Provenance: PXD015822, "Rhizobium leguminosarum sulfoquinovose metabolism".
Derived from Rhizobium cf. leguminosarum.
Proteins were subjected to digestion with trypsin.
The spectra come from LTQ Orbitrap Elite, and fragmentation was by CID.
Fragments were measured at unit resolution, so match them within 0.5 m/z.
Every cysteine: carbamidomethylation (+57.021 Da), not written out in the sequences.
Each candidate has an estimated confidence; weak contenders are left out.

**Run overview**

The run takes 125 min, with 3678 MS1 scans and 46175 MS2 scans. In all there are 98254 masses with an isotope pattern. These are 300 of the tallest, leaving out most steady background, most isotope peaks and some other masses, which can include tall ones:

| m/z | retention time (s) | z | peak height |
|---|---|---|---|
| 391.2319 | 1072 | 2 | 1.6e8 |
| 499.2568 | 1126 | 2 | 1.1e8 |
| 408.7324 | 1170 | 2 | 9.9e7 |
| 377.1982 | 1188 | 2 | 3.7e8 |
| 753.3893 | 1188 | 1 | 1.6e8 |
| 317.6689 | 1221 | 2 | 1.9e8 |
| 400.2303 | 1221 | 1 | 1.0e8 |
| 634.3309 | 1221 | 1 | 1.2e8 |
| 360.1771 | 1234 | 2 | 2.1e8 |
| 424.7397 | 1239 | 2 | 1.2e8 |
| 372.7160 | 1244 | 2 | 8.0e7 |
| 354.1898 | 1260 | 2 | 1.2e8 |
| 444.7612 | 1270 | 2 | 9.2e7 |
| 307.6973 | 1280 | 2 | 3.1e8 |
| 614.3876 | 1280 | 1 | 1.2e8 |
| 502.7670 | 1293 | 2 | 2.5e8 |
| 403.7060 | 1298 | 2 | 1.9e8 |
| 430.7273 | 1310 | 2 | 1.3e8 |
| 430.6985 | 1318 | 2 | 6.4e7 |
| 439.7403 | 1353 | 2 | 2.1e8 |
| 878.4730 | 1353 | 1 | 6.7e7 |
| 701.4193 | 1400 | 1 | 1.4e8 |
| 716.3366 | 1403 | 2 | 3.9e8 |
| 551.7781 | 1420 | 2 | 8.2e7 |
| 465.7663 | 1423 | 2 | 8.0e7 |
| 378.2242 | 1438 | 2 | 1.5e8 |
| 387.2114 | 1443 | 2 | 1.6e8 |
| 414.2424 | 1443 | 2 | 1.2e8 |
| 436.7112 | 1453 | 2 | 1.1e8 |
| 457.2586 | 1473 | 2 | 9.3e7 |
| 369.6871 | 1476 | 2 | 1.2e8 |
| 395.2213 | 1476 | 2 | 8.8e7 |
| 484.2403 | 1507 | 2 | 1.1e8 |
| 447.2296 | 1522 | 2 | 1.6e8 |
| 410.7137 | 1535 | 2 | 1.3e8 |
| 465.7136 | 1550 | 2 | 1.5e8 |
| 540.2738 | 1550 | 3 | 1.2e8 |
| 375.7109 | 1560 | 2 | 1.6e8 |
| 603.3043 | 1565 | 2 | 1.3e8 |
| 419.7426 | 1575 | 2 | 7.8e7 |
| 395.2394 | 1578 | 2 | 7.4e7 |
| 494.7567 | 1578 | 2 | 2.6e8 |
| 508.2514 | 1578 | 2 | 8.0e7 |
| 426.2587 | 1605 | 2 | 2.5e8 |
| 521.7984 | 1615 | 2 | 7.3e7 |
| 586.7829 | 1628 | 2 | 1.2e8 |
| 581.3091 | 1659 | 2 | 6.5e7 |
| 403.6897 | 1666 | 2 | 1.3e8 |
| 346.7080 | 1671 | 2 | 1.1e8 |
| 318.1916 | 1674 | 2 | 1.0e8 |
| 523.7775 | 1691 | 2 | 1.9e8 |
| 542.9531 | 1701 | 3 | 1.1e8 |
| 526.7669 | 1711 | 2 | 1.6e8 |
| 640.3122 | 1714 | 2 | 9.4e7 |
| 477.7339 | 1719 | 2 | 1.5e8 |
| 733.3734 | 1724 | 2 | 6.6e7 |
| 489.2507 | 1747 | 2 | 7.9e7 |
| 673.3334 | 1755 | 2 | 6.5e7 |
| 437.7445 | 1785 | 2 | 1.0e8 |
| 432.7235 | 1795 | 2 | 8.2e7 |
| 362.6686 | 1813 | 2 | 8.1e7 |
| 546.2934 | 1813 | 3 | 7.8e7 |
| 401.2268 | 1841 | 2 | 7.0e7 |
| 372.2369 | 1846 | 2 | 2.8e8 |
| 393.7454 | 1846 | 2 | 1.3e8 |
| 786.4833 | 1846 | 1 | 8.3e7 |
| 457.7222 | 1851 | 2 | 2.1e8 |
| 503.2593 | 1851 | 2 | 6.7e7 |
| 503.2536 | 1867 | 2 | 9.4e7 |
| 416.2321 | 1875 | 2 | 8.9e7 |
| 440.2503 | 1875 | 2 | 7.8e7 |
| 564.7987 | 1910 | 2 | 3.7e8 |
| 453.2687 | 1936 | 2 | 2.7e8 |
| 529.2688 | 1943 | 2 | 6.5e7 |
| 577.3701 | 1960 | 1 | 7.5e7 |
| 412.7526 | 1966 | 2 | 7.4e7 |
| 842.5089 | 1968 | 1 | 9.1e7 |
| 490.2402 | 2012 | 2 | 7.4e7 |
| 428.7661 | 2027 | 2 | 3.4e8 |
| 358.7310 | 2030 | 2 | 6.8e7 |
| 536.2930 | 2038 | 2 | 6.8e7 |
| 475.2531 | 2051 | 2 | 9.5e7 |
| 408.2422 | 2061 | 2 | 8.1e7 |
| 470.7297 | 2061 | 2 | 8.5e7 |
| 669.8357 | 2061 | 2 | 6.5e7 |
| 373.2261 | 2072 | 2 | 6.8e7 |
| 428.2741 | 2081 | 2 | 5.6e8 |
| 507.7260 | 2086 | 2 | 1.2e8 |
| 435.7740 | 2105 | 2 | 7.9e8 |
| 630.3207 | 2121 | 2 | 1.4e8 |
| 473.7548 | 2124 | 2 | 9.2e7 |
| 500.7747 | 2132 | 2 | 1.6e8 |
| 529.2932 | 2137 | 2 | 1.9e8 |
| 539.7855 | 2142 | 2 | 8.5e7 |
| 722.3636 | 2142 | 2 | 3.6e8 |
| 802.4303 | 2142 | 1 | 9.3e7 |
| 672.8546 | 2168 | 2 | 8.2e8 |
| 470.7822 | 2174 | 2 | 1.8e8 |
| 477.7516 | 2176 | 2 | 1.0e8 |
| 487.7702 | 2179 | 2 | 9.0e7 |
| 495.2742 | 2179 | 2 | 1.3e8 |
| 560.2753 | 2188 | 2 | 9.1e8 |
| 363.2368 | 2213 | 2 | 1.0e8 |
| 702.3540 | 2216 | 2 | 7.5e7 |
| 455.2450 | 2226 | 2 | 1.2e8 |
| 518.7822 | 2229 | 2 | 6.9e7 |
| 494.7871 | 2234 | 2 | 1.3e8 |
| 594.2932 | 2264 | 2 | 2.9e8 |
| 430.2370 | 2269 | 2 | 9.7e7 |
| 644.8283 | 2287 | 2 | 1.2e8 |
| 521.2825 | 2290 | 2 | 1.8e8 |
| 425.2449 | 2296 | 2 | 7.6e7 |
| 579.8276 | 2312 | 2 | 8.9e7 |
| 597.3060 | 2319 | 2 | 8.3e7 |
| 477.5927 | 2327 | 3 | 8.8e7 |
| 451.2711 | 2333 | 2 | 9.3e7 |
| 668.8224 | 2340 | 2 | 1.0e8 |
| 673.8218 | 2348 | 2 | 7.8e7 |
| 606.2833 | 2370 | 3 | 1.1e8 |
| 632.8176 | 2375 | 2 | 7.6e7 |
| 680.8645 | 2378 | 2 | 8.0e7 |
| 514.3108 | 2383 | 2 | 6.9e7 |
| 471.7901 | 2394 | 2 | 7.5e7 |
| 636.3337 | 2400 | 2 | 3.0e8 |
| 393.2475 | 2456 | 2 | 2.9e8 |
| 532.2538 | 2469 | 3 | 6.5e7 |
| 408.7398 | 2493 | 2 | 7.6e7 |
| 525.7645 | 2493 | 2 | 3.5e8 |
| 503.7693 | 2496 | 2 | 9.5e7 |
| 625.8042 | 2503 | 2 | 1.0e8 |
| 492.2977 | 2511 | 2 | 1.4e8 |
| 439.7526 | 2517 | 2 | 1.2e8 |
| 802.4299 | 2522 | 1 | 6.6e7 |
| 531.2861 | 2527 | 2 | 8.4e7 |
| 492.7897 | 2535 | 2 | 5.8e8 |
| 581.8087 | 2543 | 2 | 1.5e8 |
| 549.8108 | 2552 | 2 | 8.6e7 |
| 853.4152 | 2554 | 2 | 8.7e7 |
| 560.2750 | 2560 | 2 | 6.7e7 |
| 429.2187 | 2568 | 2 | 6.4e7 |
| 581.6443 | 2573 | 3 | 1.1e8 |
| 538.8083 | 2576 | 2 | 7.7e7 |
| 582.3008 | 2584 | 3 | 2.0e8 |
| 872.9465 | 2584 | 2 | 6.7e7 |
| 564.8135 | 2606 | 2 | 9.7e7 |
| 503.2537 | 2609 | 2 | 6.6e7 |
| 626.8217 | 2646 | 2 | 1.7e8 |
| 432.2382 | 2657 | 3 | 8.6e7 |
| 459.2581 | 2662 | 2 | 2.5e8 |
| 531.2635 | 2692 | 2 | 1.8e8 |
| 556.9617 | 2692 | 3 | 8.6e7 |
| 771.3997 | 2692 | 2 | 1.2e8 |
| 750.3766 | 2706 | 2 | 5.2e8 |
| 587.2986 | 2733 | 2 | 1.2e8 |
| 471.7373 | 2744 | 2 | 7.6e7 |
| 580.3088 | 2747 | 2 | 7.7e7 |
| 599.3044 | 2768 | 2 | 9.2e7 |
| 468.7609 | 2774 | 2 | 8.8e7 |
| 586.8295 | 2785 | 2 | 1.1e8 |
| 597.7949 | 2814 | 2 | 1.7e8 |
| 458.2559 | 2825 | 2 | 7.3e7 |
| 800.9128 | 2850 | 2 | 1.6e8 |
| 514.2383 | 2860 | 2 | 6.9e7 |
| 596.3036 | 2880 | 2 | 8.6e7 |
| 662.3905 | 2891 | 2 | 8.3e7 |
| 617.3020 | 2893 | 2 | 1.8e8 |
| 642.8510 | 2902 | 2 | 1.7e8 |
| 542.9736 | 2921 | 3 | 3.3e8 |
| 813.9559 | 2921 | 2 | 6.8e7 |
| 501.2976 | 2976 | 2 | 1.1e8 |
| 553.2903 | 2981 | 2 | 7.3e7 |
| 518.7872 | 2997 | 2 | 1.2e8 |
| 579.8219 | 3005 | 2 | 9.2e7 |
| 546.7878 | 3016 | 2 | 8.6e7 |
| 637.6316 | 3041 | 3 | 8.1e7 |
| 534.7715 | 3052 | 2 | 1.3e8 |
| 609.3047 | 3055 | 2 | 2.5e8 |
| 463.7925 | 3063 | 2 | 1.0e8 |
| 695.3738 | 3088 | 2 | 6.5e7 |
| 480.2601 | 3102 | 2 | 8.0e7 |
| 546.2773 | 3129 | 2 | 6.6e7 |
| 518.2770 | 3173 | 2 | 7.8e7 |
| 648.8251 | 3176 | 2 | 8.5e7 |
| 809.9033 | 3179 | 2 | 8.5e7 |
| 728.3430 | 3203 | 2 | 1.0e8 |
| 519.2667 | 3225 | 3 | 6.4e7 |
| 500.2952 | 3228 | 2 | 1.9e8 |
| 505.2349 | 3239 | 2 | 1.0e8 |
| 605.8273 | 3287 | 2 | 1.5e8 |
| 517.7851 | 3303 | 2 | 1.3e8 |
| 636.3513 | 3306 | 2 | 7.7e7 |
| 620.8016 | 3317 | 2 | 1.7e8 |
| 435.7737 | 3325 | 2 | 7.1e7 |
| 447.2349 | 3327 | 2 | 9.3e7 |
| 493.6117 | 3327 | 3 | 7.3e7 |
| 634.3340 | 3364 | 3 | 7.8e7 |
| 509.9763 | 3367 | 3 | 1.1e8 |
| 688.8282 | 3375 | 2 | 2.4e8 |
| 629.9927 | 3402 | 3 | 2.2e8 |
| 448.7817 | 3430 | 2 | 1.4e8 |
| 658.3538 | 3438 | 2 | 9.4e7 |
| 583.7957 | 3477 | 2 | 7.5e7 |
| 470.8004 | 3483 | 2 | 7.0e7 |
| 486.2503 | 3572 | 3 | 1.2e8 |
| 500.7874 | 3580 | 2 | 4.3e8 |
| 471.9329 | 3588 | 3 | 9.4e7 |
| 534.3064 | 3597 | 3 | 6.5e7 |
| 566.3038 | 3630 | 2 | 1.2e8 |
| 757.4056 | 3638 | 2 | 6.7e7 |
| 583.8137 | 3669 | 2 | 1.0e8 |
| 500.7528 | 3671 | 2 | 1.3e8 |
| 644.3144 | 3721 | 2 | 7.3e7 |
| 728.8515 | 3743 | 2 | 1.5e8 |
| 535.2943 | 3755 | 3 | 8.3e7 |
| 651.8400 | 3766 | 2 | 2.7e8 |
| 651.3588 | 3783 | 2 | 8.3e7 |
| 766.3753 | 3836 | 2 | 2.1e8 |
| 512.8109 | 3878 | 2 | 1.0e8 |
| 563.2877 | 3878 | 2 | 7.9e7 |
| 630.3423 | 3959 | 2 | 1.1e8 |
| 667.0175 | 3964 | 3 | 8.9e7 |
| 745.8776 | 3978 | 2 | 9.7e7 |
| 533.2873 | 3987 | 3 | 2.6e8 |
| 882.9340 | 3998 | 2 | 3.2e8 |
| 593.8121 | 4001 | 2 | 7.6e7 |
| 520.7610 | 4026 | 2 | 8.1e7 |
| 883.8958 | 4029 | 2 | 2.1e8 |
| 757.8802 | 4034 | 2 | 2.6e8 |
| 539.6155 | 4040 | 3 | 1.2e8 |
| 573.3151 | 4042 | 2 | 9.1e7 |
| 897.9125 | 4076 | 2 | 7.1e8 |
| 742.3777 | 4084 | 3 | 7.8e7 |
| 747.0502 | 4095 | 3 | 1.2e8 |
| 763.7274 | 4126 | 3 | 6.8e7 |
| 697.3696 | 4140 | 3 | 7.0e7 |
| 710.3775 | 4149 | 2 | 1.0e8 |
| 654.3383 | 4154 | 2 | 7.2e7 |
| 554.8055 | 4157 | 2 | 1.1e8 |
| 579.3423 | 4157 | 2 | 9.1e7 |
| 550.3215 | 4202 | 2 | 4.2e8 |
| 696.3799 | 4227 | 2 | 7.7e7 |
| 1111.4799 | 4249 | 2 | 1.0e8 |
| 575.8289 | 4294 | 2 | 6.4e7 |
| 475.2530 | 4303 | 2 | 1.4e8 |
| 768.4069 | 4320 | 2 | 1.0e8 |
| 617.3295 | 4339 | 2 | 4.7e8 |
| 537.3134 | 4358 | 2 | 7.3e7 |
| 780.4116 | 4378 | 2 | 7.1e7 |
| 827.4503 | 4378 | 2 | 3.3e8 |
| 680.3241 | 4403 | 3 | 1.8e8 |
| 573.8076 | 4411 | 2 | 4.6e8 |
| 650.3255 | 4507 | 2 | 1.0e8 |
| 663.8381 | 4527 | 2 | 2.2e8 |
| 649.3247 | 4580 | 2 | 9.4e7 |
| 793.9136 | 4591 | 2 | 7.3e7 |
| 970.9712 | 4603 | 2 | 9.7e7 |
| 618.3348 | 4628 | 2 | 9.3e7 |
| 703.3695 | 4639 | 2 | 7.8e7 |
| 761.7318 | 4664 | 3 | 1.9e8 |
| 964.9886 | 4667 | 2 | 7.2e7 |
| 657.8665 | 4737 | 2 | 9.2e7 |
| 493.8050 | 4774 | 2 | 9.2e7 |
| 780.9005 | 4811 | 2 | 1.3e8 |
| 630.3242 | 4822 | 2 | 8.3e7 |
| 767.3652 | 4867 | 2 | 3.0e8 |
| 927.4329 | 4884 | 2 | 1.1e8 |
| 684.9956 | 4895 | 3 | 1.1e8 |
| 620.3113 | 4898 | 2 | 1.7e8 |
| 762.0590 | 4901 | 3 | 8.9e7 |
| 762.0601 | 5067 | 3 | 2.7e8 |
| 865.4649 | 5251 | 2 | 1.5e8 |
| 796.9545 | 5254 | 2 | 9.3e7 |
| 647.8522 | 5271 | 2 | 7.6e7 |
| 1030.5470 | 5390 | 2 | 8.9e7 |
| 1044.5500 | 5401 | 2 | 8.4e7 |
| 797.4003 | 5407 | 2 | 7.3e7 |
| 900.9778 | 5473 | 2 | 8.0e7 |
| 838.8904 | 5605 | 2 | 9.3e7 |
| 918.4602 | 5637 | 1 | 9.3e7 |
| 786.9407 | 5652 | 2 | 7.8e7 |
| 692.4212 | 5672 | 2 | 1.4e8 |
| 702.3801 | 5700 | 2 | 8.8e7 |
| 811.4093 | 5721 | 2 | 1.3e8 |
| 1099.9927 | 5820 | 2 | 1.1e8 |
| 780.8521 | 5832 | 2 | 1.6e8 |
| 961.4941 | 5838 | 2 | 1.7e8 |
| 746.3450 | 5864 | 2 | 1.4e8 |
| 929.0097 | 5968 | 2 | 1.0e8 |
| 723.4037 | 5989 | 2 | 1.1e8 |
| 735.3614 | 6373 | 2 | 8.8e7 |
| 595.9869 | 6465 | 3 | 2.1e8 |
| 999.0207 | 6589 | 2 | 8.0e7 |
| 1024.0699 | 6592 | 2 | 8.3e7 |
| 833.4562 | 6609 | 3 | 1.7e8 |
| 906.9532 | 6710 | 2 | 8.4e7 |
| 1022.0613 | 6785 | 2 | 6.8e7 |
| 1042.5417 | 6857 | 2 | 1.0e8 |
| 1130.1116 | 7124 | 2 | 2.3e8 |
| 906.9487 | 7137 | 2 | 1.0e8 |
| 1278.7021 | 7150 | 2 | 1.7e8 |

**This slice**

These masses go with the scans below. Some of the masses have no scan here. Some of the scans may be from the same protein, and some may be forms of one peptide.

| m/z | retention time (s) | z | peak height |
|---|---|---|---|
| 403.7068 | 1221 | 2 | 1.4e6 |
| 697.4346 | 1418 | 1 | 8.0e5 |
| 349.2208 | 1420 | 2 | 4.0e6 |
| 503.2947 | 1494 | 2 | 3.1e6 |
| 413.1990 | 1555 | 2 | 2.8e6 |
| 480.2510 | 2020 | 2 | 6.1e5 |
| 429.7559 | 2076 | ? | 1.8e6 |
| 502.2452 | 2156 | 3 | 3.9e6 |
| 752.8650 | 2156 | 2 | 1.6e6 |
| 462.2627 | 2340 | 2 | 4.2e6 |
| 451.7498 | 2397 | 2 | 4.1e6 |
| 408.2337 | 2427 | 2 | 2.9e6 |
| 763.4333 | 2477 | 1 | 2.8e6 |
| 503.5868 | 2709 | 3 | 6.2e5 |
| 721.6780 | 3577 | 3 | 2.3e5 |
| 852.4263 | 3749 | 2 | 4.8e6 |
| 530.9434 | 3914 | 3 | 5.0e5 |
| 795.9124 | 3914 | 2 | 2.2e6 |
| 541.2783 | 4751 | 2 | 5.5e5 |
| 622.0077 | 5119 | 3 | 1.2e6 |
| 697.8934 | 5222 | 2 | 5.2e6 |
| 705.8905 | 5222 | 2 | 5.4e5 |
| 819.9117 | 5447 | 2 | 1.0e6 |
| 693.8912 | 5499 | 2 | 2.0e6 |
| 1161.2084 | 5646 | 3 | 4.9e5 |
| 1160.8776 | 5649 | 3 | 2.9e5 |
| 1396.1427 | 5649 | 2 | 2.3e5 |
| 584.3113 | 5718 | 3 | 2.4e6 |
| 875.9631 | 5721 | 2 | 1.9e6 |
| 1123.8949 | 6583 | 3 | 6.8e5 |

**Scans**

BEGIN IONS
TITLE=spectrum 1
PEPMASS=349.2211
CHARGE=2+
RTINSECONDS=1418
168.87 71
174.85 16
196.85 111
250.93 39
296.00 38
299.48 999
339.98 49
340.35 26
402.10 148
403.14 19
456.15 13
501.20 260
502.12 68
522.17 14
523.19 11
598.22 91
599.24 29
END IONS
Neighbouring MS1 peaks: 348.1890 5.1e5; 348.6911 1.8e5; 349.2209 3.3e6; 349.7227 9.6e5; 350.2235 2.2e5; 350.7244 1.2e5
Possible sequences: {"VPVGGIR": "95%"}
Peak assignments:
299.48,y6^2
501.20,y5
402.10,y4
196.85,b2
598.22,y6
168.87,a2
502.12,y5+i
250.93,y5^2
296.00,b3
599.24,y6+i
403.14,y4+i
523.19,b6

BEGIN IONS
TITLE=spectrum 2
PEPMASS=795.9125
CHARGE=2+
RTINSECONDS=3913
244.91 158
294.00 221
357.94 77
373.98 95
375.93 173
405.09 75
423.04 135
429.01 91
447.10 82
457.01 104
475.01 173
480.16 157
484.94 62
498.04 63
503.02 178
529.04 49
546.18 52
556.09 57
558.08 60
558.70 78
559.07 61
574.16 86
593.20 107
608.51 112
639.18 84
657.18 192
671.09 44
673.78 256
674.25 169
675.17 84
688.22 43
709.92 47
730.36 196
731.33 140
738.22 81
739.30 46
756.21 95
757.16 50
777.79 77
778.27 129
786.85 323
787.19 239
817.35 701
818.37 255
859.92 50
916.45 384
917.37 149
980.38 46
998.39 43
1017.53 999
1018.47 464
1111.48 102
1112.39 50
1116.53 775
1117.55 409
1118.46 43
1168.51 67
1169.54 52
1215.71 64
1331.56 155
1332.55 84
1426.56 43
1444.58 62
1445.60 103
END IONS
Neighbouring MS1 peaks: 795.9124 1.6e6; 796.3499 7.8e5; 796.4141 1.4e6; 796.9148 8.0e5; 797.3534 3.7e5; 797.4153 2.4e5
Possible sequences: {"EDMVVTVSHLGYIK": "99%"}
Peak assignments:
1017.53,y9
1116.53,y10
817.35,y7
1018.47,y9+i
1117.55,y10+i
916.45,y8
786.85,precursor-H2O^2
673.78,y12^2
818.37,y7+i
730.36,y6
657.18,b6-H2O
475.01,b4
375.93,b3
244.91,b2
480.16,y4
1331.56,b12
917.37,y8+i
423.04,y3
608.51,y11^2
593.20,y5
457.01,b4-H2O
1111.48,b10
756.21,b7-H2O
574.16,b5
675.17,b6
1332.55,b12+i
447.10,a4
558.70,y10^2
357.94,b3-H2O
405.09,y3-H2O
1168.51,b11
1215.71,y11
1444.58,b13
556.09,b5-H2O
546.18,a5
1169.54,b11+i
757.16,b7-H2O+i
1112.39,b10+i
980.38,b9-H2O
998.39,b9
1426.56,b13-H2O

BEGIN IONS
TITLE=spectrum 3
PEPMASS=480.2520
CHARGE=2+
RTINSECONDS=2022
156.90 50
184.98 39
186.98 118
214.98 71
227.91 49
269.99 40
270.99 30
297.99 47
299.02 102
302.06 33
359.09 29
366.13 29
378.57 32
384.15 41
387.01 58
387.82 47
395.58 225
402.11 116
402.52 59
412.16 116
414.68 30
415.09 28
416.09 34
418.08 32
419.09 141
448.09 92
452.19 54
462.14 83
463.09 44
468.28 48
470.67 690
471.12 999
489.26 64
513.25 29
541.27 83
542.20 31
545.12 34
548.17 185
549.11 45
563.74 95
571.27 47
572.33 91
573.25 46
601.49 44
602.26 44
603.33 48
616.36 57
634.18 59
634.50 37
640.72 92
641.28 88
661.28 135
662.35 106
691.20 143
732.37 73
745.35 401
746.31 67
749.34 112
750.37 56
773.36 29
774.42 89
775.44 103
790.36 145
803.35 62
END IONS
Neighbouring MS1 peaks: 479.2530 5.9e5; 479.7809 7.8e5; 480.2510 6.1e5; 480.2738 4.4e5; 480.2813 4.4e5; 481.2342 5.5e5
Possible sequences: {"GVAAIEPM(ox)R": "85%"}
Peak assignments:
471.12,precursor-H2O^2
548.17,y4
419.09,y3
661.28,y5
402.11,y3-NH3 or y7^2
412.16,b5
299.02,b4
541.27,b6
732.37,y6
803.35,y7
549.11,y4+i
384.15,a5
542.20,b6+i
513.25,a6

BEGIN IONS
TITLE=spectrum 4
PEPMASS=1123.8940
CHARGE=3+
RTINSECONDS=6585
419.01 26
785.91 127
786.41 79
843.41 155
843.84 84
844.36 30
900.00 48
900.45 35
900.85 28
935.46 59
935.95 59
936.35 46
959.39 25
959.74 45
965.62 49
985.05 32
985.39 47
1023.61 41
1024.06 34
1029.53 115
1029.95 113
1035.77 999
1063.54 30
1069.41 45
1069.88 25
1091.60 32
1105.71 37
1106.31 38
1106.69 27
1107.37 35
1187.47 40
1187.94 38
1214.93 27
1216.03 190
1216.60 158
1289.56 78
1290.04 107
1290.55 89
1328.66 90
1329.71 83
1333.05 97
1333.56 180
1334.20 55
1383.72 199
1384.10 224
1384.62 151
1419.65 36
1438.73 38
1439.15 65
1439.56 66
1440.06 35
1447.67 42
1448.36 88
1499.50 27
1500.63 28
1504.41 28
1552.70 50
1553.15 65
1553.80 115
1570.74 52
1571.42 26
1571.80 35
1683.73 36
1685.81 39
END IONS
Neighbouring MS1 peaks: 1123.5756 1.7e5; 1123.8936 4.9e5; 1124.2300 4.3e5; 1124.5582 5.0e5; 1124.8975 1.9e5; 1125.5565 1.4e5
Possible sequences: {"YTPLQTSFGCNMVALN(deam)GGKPEQLTLLDMLR via the M+1 peak": "75%", "YTPLQTSFGCNMVALNGGKPEQ(deam)LTLLDMLR via the M+1 peak": "10%"}
Peak assignments for the leading candidate:
1035.77,y28^3
1384.10,y25^2
1216.03,y22^2
1333.56,y24^2
785.91,y14^2 or b14^2
1553.80,y14-NH3 or b14-NH3
1290.04,y23^2
1328.66,y11
843.84,y15^2
1329.71,y11+i
935.46,y17^2
985.39,y18^2
1447.67,y26^2
1685.81,y15
1187.94,y21^2
1683.73,b15
1500.63,b13+i
1504.41,y27^2
1499.50,b13

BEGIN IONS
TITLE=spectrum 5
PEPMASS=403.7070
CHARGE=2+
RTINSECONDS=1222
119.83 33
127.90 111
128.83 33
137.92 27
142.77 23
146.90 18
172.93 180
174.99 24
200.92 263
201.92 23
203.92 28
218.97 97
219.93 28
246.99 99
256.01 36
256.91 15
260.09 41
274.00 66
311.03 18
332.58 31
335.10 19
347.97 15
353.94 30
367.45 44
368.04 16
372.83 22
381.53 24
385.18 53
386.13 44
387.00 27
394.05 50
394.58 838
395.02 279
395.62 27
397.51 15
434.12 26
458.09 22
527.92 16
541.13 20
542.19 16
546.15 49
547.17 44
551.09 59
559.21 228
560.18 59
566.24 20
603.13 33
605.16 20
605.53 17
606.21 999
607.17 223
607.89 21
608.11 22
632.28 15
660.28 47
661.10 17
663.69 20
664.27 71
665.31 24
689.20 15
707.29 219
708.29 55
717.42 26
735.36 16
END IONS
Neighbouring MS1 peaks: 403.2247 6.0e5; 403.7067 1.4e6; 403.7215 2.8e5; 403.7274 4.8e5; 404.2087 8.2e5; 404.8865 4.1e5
Possible sequences: {"VTGDVMGK": "75%"}
Peak assignments:
606.21,y6
394.58,precursor-H2O^2
200.92,b2
607.17,y6+i
707.29,y7
172.93,a2
708.29,y7+i
660.28,b7
603.13,b6
434.12,y4
661.10,b7+i

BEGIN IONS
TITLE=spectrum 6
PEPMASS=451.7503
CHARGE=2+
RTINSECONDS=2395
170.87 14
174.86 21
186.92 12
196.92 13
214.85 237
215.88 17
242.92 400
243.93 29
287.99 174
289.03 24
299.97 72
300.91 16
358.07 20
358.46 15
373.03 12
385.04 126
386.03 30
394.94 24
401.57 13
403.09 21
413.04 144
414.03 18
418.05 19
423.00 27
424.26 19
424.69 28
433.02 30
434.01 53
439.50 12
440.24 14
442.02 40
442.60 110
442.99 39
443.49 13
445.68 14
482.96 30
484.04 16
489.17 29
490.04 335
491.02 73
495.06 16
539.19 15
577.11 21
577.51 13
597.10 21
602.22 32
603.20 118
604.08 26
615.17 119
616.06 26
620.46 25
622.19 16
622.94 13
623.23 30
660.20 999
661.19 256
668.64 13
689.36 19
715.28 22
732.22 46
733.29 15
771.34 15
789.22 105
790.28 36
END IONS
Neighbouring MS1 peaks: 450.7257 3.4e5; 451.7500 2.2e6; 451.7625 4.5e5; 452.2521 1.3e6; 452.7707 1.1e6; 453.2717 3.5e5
Possible sequences: {"IEGISDLR": "99%"}
Peak assignments:
660.20,y6
242.92,b2
490.04,y4
661.19,y6+i
214.85,a2
287.99,y2
413.04,b4
385.04,y3-H2O or a4
615.17,b6
603.20,y5
442.60,precursor-H2O^2
789.22,y7
491.02,y4+i
299.97,b3
790.28,y7+i
616.06,b6+i
604.08,y5+i
174.86,y1
597.10,b6-H2O
403.09,y3
414.03,b4+i

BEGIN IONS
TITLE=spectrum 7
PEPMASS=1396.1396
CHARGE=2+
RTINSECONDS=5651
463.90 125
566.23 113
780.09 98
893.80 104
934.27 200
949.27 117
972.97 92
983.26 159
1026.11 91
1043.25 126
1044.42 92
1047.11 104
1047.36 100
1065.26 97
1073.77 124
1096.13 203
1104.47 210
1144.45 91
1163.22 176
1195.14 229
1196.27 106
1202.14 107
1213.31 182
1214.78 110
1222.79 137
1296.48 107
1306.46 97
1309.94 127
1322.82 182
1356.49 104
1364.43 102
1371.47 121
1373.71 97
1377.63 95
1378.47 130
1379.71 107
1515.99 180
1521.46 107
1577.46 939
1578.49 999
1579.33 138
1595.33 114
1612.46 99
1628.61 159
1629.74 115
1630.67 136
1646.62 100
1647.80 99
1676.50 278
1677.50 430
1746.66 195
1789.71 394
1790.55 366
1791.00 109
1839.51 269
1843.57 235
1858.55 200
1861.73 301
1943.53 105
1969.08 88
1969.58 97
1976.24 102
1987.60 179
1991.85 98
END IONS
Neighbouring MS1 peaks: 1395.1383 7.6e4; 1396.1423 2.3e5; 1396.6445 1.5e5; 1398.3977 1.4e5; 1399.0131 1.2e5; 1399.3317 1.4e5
Possible sequences: {"ATGVDEEDIALVGEEVTEEGQLSDER via the M+1 peak": "45%", "ATGVDEEDIALVGEEVTEEGQ(deam)LSDER": "10%"}
A deamidated peptide is hard to tell from a heavier isotope of the unmodified one.
Peak assignments for the leading candidate:
1578.49,y14+i
1577.46,y14
1789.71,y16
1790.55,y16+i
1676.50,y15
1839.51,b18-H2O
1843.57,y17-NH3
1096.13,b11-H2O
1213.31,b12
1163.22,y10
983.26,b10-H2O
1371.47,a14

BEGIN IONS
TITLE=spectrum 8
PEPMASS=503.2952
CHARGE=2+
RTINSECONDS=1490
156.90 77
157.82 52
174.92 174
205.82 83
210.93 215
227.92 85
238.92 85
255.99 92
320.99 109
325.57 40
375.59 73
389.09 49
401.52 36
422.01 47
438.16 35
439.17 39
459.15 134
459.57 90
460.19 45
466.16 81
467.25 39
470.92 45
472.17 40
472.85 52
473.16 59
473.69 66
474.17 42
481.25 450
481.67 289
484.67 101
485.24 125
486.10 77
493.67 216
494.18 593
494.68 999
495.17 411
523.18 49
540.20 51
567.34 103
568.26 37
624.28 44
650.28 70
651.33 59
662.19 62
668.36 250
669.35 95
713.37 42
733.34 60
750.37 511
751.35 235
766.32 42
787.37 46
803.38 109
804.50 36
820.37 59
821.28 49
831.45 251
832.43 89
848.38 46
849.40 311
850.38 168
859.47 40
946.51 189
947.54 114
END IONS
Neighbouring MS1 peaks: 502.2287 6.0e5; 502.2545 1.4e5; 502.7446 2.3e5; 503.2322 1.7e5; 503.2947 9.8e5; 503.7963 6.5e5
Possible sequences: {"RVPLTTYR": "98%"}
Peak assignments:
494.68,precursor-H2O^2
750.37,y6
849.40,y7
831.45,b7
668.36,b6
751.35,y6+i
850.38,y7+i
567.34,b5
669.35,b6+i
255.99,b2
466.16,b4
650.28,b6-H2O
733.34,y6-NH3
540.20,y4
523.18,y4-NH3
439.17,y3
568.26,b5+i

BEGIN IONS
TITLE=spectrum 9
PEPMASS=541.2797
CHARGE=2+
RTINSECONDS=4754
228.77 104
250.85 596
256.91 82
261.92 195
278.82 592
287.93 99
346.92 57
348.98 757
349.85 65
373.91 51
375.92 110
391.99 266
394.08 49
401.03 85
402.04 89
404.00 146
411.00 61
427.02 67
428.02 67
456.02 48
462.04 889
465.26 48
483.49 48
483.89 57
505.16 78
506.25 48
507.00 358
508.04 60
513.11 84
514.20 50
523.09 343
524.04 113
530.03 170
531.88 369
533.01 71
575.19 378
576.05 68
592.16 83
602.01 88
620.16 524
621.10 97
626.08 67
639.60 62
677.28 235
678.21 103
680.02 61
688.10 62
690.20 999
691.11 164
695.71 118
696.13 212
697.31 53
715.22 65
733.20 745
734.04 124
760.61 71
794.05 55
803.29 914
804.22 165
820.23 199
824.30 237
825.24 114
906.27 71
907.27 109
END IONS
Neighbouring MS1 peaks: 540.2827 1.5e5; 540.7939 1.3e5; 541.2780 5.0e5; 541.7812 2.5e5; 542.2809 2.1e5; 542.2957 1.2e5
Possible sequences: {"DYLDILSSR": "99%"}
Peak assignments:
690.20,y6
803.29,y7
462.04,y4
348.98,y3
733.20,b6
250.85,a2
278.82,b2
620.16,b5
575.19,y5
531.88,precursor-H2O^2
507.00,b4
391.99,b3
820.23,b7
261.92,y2
804.22,y7+i
691.11,y6+i
734.04,b6+i
907.27,b8
287.93,y5^2
621.10,b5+i
402.04,y7^2
602.01,b5-H2O
592.16,a5
576.05,y5+i
715.22,b6-H2O
508.04,b4+i
373.91,b3-H2O

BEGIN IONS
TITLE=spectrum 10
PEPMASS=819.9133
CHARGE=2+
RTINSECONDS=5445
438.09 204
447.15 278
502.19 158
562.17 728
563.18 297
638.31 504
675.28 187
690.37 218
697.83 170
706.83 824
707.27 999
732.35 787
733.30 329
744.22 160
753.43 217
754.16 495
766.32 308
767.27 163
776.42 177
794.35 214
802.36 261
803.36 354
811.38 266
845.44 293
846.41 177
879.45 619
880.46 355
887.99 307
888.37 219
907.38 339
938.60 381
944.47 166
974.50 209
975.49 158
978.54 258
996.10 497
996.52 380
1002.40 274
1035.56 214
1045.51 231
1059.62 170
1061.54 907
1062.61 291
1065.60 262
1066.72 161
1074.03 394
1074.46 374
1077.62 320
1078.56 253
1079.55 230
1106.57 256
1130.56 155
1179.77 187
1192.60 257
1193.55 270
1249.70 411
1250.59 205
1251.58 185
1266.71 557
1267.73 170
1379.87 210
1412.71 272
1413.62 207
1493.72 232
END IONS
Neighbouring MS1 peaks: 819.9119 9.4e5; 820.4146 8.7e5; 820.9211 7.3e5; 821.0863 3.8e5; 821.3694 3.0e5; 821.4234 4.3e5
Possible sequences: {"ILYGMSELGIDWNK": "99%"}
Peak assignments:
707.27,y12^2
1061.54,y9
732.35,y6
562.17,y4
1249.70,y11
907.38,b8
733.30,y6+i
1077.62,b10
563.18,y4+i
845.44,y7
1062.61,y9+i
447.15,y3 or b4
1412.71,y12
1192.60,y10 or b11
1078.56,b10+i
794.35,b7
974.50,y8
1413.62,y12+i
1250.59,y11+i
675.28,y5
846.41,y7+i
776.42,b7-H2O
1059.62,b10-H2O
975.49,y8+i

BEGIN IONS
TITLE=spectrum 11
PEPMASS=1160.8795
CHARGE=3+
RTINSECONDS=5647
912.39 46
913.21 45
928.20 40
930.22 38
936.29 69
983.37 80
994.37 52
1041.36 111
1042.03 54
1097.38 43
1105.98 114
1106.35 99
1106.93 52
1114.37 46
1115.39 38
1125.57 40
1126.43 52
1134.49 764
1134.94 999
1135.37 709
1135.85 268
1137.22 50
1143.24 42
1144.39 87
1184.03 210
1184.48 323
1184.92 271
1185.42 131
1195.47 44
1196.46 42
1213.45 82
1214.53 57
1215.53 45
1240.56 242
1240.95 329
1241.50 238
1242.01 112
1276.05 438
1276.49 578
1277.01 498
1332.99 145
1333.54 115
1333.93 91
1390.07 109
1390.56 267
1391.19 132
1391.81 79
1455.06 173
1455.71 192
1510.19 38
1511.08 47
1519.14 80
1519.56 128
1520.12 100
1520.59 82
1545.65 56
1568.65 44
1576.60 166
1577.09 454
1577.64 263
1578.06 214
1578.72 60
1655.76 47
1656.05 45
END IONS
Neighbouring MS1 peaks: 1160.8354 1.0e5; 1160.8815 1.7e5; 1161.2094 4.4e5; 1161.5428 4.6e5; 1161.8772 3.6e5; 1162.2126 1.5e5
Possible sequences: {"ATGVDEEDIALVGEEVTEEGQLSDERYEELR": "90%"}
Peak assignments:
1134.94,y19^2
1276.49,y22^2
1577.09,y27^2
1240.95,y21^2
1184.48,y20^2
1390.56,y24^2
1455.06,y25^2
1332.99,y23^2
1519.56,y26^2
1105.98,y18^2
1041.36,y17^2
1213.45,b12
983.37,b10-H2O
1214.53,b12+i
1114.37,b11
912.39,b9-H2O
1143.24,b22^2
1115.39,b11+i

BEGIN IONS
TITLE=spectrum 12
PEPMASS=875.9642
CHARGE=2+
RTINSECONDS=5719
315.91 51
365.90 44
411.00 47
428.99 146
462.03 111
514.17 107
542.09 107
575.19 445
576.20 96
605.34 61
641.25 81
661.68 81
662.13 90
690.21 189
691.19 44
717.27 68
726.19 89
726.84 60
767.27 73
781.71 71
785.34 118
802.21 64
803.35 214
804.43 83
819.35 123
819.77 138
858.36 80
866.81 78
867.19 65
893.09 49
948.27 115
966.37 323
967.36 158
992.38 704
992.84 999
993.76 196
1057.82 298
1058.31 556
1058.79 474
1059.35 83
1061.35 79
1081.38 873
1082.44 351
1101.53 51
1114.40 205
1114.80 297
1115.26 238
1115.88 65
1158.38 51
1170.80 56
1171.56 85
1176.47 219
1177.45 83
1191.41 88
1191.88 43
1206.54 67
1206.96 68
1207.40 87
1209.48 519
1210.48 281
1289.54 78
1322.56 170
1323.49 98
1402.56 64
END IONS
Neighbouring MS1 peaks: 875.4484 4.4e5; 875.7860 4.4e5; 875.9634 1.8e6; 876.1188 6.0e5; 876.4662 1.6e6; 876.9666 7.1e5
Relative to scan 9, this peptide measures about 669.37 Da heavier. Shared peaks include that scan's y4, y5, y6 and y7. Moved by the same mass: scan 9's b2 to 948.27 (b8 here), b3 to 1061.35 (b9 here), b4 to 1176.47 (b10 here), b5 to 1289.54 (b11 here), b6 to 1402.56 (b12 here).
Possible sequences: {"IGEEIKDYLDILSSR": "99%"}
Peak assignments:
1081.38,y9
1209.48,y10
575.19,y5
1082.44,y9+i
966.37,y8
1210.48,y10+i
1176.47,b10
803.35,y7
690.21,y6
1322.56,y11
967.36,y8+i
428.99,b4
819.77,y14^2
785.34,b7 or y7-H2O
948.27,b8
462.03,y4
542.09,b5
514.17,a5
1323.49,y11+i
576.20,y5+i
726.19,y12^2
1191.41,y10-H2O
804.43,y7+i
1177.45,b10+i
661.68,y11^2
1061.35,b9
866.81,precursor-H2O^2
1289.54,b11
767.27,b7-H2O
781.71,y13-H2O^2
717.27,y12-H2O^2
1402.56,b12
605.34,y10^2
1158.38,b10-H2O
411.00,b4-H2O
691.19,y6+i

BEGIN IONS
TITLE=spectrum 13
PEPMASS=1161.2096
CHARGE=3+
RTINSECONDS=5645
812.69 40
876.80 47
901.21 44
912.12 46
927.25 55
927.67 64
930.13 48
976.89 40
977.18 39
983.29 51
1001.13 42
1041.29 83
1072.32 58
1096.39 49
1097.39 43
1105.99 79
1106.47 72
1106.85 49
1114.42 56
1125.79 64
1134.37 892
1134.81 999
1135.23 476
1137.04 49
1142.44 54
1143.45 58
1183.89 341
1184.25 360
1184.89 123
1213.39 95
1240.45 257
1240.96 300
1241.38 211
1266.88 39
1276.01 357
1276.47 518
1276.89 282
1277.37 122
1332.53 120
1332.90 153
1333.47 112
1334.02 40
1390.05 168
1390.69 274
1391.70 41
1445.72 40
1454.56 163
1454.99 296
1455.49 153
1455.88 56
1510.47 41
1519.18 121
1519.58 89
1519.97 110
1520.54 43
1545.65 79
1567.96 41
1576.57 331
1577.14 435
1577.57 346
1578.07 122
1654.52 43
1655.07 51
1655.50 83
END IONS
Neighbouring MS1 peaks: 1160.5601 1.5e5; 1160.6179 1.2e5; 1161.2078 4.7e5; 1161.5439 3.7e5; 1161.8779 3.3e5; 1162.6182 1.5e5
Possible sequences: {"ATGVDEEDIALVGEEVTEEGQLSDERYEELR via the M+1 peak": "99%"}
Peak assignments:
1134.81,y19^2
1276.47,y22^2
1577.14,y27^2
1184.25,y20^2
1240.96,y21^2
1454.99,y25^2
1390.05,y24^2
1332.90,y23^2
1519.18,y26^2
1213.39,b12
1041.29,y17^2
1105.99,y18^2
927.67,y15^2
1114.42,b11
1655.07,y29^2
976.89,y16^2

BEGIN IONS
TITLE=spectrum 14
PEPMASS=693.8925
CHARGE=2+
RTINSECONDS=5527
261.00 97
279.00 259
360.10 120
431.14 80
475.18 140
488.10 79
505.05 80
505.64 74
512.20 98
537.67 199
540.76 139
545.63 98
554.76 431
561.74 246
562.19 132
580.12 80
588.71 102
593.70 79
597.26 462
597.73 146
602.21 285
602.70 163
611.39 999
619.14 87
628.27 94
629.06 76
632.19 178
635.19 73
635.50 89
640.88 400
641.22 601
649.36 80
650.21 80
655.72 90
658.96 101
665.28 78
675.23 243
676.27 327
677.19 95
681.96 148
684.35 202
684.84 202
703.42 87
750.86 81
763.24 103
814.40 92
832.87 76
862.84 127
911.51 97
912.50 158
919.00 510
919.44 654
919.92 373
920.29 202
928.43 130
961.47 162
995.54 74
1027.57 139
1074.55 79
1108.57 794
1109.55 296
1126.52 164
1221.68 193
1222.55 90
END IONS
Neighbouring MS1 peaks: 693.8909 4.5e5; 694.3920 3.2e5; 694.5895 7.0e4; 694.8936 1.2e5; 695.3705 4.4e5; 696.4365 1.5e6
Possible sequences: {"LFVVNTHTPVLF": "99%"}
Peak assignments:
611.39,b11^2
1108.57,b10
554.76,b10^2 or y10-H2O^2
279.00,y2
684.84,precursor-H2O^2
1221.68,b11
1126.52,y10
912.50,b8
475.18,y4
1027.57,y9
928.43,y8
360.10,b3
814.40,y7
1222.55,b11+i
431.14,a4

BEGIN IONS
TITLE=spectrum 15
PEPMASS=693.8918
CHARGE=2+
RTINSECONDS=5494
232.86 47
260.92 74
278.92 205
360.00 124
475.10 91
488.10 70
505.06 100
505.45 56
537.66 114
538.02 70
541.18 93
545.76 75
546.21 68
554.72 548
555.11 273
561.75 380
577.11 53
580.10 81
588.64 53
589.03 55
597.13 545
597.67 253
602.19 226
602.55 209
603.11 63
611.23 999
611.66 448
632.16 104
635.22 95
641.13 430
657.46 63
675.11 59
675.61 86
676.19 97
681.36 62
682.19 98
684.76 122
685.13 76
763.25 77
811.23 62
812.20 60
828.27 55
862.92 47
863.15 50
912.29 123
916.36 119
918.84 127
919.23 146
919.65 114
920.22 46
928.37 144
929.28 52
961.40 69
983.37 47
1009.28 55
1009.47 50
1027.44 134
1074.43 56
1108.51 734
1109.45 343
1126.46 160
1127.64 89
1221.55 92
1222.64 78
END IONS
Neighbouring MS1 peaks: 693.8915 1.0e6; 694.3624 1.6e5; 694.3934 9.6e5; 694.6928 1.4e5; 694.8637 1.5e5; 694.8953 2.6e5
Same precursor as scan 14. The peaks in common include that scan's b10, b11, b11^2, y2, y4, y8, y9 and y10.
Possible sequences: {"LFVVNTHTPVLF": "99%"}
Peak assignments:
611.23,b11^2
1108.51,b10
554.72,b10^2 or y10-H2O^2
1109.45,b10+i
278.92,y2
1126.46,y10
928.37,y8
1027.44,y9
360.00,b3
912.29,b8
684.76,precursor-H2O^2
505.06,b9^2 or y9-H2O^2
1221.55,b11
475.10,y4
1127.64,y10+i
1222.64,b11+i
811.23,b7
929.28,y8+i

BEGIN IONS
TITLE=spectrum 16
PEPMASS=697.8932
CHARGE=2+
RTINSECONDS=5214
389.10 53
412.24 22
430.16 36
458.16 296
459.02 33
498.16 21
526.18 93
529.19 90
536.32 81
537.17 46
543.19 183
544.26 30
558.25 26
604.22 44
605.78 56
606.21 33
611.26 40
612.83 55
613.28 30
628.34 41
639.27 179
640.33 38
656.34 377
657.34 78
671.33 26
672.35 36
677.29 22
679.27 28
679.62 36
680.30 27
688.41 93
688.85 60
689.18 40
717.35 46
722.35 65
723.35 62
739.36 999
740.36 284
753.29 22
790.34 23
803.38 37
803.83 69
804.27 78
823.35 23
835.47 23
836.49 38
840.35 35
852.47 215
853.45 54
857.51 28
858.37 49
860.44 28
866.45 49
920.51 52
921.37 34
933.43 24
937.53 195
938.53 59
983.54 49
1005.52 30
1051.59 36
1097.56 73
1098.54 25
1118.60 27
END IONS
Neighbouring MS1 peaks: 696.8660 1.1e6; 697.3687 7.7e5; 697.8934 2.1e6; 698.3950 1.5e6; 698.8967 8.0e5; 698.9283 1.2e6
Possible sequences: {"ALINMLPLAPGER": "99%"}
Peak assignments:
739.36,y7
656.34,b6
458.16,y4
740.36,y7+i
852.47,y8
937.53,b9
543.19,b5
639.27,b6-NH3
526.18,b5-NH3
529.19,y5
657.34,b6+i
1097.56,y10
722.35,y7-NH3
938.53,b9+i
853.45,y8+i
920.51,b9-NH3
866.45,b8
983.54,y9
628.34,a6
640.33,b6-NH3+i
921.37,b9-NH3+i
459.02,y4+i
544.26,b5+i
1098.54,y10+i
835.47,y8-NH3
412.24,b4

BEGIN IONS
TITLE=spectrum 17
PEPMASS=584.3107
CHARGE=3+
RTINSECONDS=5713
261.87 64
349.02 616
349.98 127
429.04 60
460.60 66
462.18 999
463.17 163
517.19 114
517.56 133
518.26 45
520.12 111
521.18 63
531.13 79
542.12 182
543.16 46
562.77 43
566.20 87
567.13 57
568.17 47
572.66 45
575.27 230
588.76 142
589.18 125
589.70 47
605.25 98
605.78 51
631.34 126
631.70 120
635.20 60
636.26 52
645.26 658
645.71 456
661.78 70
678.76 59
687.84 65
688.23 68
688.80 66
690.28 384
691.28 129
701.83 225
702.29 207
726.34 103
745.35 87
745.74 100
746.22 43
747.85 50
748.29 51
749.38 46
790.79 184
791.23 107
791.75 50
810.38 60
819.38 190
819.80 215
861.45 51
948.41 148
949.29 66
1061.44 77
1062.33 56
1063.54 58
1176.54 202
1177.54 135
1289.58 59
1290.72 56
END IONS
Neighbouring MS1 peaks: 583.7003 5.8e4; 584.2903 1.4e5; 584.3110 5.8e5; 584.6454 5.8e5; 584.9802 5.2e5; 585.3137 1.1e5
Same neutral mass as scan 12, at another charge and at about the same time. Shared peaks include scan 12's b11, y4, y5, y6, y10^2, y11^2, y12^2 and y14^2.
Possible sequences: {"IGEEIKDYLDILSSR": "99%"}
Peak assignments:
462.18,y4
645.26,b11^2
349.02,y3
690.28,y6
575.27,y5
701.83,b12^2
819.80,y14^2
1176.54,b10
790.79,y13^2
542.12,b5
463.17,y4+i
948.41,b8
588.76,b10^2
1177.54,b10+i
691.28,y6+i
726.34,y12^2
745.74,b13^2
605.25,y10^2
531.13,b9^2
1061.44,b9
661.78,y11^2
949.29,b8+i
810.38,y14-H2O^2
429.04,b4
1289.58,b11
1062.33,b9+i
1290.72,b11+i
543.16,b5+i

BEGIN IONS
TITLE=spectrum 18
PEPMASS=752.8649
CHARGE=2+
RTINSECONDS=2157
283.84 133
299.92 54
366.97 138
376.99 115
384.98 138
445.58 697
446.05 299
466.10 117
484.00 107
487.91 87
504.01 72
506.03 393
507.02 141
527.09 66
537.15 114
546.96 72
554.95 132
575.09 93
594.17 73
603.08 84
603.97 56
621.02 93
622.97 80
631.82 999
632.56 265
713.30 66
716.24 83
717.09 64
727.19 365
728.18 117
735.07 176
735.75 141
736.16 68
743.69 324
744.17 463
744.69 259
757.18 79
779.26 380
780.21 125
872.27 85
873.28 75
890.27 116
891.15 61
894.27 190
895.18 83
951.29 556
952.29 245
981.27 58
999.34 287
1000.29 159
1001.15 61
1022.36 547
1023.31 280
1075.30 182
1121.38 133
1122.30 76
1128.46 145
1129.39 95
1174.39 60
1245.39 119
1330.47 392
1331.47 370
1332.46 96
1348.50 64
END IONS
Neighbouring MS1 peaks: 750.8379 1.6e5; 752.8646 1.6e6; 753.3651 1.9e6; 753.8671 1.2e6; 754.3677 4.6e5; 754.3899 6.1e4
Possible sequences: {"IEGISDLRDESDR": "99%"}
Peak assignments:
631.82,y11^2
445.58,y7^2
744.17,precursor-H2O^2
506.03,y4
1330.47,b12
1331.47,b12+i
999.34,b9
1075.30,y9-NH3
1000.29,b9+i
1128.46,b10
507.02,y4+i
384.98,a4
1245.39,y11-NH3
890.27,y7
376.99,y3
1129.39,b10+i
621.02,y5
872.27,y7-H2O
603.08,y5-H2O or y10^2
594.17,y10-H2O^2
546.96,y9^2
891.15,y7+i
981.27,b9-H2O
299.92,b3

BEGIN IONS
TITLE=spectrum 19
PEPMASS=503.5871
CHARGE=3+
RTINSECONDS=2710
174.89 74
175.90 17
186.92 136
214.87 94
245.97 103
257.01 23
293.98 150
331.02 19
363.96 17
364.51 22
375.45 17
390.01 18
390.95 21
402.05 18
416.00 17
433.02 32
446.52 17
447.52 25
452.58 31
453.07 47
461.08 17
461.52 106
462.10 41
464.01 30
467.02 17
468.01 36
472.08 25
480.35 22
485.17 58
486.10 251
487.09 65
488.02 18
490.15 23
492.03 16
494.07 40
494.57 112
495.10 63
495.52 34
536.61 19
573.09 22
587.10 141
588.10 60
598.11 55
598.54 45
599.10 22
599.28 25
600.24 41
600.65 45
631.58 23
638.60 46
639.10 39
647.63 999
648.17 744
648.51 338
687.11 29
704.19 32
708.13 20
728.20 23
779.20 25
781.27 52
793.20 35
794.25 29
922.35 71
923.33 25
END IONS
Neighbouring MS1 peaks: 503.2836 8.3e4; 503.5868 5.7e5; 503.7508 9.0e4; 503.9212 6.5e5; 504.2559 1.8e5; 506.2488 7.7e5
Possible sequences: {"TIVGHVDAEPWER": "98%"}
Peak assignments:
647.63,y11^2
293.98,y4^2
587.10,y4
186.92,a2
461.52,b9^2
245.97,y3^2 or b5-H2O^2
214.87,b2
174.89,y1
922.35,b9
588.10,y4+i
598.11,y10^2
793.20,b8
472.08,y3-H2O
923.33,b9+i

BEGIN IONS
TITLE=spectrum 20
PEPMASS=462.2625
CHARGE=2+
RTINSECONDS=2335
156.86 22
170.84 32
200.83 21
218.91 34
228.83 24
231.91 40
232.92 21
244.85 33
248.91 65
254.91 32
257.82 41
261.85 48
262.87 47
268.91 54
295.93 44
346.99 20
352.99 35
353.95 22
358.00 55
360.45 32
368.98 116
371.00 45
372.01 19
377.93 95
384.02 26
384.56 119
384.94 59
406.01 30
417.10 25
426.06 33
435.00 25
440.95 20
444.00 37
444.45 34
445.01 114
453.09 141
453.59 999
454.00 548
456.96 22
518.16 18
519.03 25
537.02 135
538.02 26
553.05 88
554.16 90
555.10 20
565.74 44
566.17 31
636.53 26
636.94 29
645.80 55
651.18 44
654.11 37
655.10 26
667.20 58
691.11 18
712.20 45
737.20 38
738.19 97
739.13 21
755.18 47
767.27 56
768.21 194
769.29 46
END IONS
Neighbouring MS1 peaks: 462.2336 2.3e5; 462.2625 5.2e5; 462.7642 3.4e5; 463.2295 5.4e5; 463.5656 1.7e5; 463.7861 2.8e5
Possible sequences: not identified

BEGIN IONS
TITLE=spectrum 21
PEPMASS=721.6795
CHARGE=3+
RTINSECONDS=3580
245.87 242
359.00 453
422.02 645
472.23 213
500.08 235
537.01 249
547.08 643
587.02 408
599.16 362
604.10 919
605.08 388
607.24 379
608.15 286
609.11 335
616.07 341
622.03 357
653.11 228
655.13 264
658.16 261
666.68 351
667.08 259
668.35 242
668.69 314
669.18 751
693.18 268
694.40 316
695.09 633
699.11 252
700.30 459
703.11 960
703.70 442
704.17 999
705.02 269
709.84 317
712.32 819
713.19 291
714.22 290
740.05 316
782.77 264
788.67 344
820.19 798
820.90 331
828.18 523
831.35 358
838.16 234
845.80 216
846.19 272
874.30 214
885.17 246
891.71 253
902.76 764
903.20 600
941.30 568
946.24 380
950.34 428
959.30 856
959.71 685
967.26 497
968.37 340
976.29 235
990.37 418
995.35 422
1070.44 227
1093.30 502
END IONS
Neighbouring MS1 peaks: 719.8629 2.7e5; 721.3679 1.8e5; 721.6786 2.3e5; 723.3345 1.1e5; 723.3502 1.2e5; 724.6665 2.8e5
Possible sequences: {"RTEIVDGGLEM(ox)DDEDLIAR": "99%"}
Peak assignments:
959.30,b17^2
902.76,b16^2
547.08,y9^2
941.30,b9
828.18,b8
1093.30,y9
359.00,y3
587.02,y5
946.24,y8
599.16,b5
831.35,y7
666.68,b12^2
788.67,b14^2
609.11,b11^2
668.69,y11^2
846.19,b15^2
782.77,y14^2
658.16,b12-NH3^2 or b12-H2O^2
699.11,y6-NH3
245.87,y2
500.08,b4
1070.44,b10
472.23,y4

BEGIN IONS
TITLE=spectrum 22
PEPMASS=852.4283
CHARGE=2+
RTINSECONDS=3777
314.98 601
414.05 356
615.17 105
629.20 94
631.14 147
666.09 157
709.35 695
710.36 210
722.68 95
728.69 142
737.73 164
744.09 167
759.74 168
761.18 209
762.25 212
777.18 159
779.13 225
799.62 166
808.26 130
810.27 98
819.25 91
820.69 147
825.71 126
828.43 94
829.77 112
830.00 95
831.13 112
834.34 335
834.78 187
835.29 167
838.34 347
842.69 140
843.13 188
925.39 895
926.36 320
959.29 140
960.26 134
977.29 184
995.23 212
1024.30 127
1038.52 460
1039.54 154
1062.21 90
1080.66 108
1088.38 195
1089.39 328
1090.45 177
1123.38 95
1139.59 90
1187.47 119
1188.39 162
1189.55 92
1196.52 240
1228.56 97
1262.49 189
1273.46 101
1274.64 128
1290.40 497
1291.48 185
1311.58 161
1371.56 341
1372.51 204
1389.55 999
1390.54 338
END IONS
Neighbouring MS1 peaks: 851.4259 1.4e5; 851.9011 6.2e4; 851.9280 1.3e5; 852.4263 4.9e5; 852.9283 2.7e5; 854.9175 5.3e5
Possible sequences: {"DNYDGTLSEPVVVPAK": "99%"}
Peak assignments:
1389.55,b13
925.39,y9
709.35,y7
314.98,y3
1290.40,b12
1038.52,y10
414.05,y4
838.34,y8
1371.56,b13-H2O
1390.54,b13+i
926.36,y9+i
1196.52,y12
779.13,b7
995.23,b9
710.36,y7+i
761.18,b7-H2O
843.13,precursor-H2O^2
1291.48,b12+i
977.29,b9-H2O
737.73,y14^2
1311.58,y13
666.09,b6
1039.54,y10+i
1273.46,b12-NH3
1139.59,y11

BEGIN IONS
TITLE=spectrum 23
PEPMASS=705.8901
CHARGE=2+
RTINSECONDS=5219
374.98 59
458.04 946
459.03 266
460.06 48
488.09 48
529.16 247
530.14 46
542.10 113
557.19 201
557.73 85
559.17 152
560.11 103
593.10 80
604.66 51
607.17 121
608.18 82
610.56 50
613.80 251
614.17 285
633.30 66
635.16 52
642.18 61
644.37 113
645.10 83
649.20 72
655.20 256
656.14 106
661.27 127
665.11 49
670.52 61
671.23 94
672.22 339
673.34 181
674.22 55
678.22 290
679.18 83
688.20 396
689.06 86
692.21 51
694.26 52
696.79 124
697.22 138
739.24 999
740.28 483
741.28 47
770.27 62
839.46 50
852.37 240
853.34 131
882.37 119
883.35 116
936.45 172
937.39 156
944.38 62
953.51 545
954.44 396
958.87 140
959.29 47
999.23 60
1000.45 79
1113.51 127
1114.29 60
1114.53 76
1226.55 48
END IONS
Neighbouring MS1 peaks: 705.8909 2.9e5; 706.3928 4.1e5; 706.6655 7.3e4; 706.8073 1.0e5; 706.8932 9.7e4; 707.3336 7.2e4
Compared with scan 16, this peptide measures about 15.99 Da heavier. Shared peaks include that scan's y4, y5, y7 and y8. Moved by the same mass: that scan's b5 to 559.17, b6 to 672.22, b8 to 882.37, b9 to 953.51, y10 to 1113.51.
Possible sequences: {"ALINM(ox)LPLAPGER": "99%"}
Peak assignments:
739.24,y7
458.04,y4
953.51,b9
740.28,y7+i
954.44,b9+i
672.22,b6
459.03,y4+i
655.20,b6-NH3
613.80,y11^2
529.16,y5
852.37,y8
557.19,y10^2
673.34,b6+i
936.45,b9-NH3
559.17,b5
853.34,y8+i
1113.51,y10
696.79,precursor-H2O^2
882.37,b8
542.10,b5-NH3
656.14,b6-NH3+i
670.52,y12^2
642.18,y6
1226.55,y11
530.14,y5+i

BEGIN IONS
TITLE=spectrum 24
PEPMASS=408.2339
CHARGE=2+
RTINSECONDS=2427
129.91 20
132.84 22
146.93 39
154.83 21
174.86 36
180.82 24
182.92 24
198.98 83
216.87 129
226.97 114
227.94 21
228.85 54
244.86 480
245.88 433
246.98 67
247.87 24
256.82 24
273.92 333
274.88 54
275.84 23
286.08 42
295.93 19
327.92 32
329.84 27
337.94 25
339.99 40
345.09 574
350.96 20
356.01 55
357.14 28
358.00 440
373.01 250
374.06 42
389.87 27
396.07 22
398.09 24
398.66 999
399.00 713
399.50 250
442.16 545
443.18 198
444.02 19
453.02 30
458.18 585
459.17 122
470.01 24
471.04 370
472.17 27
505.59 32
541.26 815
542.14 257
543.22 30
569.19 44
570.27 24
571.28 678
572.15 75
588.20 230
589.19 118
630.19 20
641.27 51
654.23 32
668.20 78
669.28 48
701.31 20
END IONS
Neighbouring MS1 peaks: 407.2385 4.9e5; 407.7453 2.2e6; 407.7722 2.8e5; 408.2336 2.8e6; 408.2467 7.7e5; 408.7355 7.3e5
Possible sequences: {"DELLAVR": "50%", "DELIAVR": "50%"}
I/L variants: identical fragment masses.
Peak assignments for the leading candidate:
399.00,precursor-H2O^2
571.28,y5
458.18,y4
345.09,y3
244.86,b2
358.00,b3
471.04,b4
273.92,y2
216.87,a2
459.17,y4+i
226.97,b2-H2O
572.15,y5+i
641.27,b6
339.99,b3-H2O
453.02,b4-H2O
472.17,b4+i

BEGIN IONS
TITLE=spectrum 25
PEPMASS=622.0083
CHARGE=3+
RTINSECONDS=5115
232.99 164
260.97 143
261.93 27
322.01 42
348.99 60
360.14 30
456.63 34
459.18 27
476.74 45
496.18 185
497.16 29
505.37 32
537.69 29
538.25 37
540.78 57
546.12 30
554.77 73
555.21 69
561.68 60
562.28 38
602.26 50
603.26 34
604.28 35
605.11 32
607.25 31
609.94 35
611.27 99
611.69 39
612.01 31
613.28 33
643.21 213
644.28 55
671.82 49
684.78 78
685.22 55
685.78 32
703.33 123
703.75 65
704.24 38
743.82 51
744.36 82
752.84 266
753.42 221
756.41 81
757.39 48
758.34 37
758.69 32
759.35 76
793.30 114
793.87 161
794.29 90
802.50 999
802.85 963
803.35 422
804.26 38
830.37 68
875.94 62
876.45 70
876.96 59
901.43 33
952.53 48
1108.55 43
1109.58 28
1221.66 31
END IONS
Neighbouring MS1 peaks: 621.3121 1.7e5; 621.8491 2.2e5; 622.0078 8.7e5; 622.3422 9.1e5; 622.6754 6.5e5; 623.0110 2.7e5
Against scan 14, this peptide measures about 477.23 Da heavier. Shared peaks include that scan's b3, b10, b11 and b11^2. Shifted by that mass: scan 14's y2 to 756.41 (y6 here), y4 to 952.53 (y8 here).
Possible sequences: {"LFVVNTHTPVLFFSSR": "99%"}
Peak assignments:
802.50,y14^2
752.84,y13^2
643.21,y5
496.18,y4
232.99,a2
260.97,b2
703.33,y12^2
611.27,b11^2
744.36,y13-NH3^2 or y13-H2O^2
756.41,y6
684.78,b12^2
554.77,b10^2
875.94,y15^2
348.99,y3
644.28,y5+i
952.53,y8
757.39,y6+i
476.74,y8^2
1108.55,b10
456.63,b8^2
505.37,b9^2
1221.66,b11
360.14,b3
497.16,y4+i
1109.58,b10+i
459.18,b4

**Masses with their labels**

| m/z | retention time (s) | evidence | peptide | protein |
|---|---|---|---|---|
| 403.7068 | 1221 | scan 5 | VTGDVMGK (uncertain) | gyrA, if the peptide is right |
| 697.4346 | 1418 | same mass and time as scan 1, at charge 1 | VPVGGIR | gyrA |
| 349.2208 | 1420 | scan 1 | VPVGGIR | gyrA |
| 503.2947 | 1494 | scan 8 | RVPLTTYR | gyrA |
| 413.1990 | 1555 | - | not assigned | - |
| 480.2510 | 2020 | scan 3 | GVAAIEPM(ox)R | gyrA |
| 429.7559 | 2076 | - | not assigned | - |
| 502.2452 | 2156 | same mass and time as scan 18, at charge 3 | IEGISDLRDESDR | gyrA |
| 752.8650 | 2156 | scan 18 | IEGISDLRDESDR | gyrA |
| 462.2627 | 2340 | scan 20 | not assigned | - |
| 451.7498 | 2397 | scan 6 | IEGISDLR | gyrA |
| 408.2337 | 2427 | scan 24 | DELLAVR (I or L uncertain) | gyrA |
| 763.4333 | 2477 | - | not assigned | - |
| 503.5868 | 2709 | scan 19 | TIVGHVDAEPWER | gyrA |
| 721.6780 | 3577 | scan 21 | RTEIVDGGLEM(ox)DDEDLIAR | gyrA |
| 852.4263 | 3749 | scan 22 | DNYDGTLSEPVVVPAK | gyrA |
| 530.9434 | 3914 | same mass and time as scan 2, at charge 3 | EDMVVTVSHLGYIK | gyrA |
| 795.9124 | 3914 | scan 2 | EDMVVTVSHLGYIK | gyrA |
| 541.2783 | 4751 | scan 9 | DYLDILSSR | gyrA |
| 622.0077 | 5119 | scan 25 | LFVVNTHTPVLFFSSR | gyrA |
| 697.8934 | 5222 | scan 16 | ALINMLPLAPGER | gyrA |
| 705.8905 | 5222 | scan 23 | ALINM(ox)LPLAPGER | gyrA |
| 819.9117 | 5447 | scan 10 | ILYGMSELGIDWNK | gyrA |
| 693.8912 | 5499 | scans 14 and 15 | LFVVNTHTPVLF | gyrA |
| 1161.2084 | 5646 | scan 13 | ATGVDEEDIALVGEEVTEEGQLSDERYEELR via the M+1 peak | gyrA |
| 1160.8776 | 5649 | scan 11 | ATGVDEEDIALVGEEVTEEGQLSDERYEELR | gyrA |
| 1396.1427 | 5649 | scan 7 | ATGVDEEDIALVGEEVTEEGQLSDER via the M+1 peak (only a guess) | gyrA, if the peptide is right |
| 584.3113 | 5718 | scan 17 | IGEEIKDYLDILSSR | gyrA |
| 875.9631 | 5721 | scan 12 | IGEEIKDYLDILSSR | gyrA |
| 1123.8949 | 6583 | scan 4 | YTPLQTSFGCNMVALN(deam)GGKPEQLTLLDMLR via the M+1 peak (uncertain) | gyrA |

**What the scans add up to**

- Scans 1, 2, 3, 4, 6, 8, 9, 10, 11, 12, 13, 14, 15, 16, 17, 18, 19, 21, 22, 23, 24 and 25: 18 peptides of DNA gyrase subunit A (gyrA, A0A7Y2W7N1, Rhizobium laguerreae). These scans cover residues 56-69, 155-170, 252-260, 293-305, 330-359, 480-494, 503-509, 517-557, 580-595, 617-629, 740-752, 765-795 and 866-872 of its 944 residues. Scans 5 and 7 may belong here too.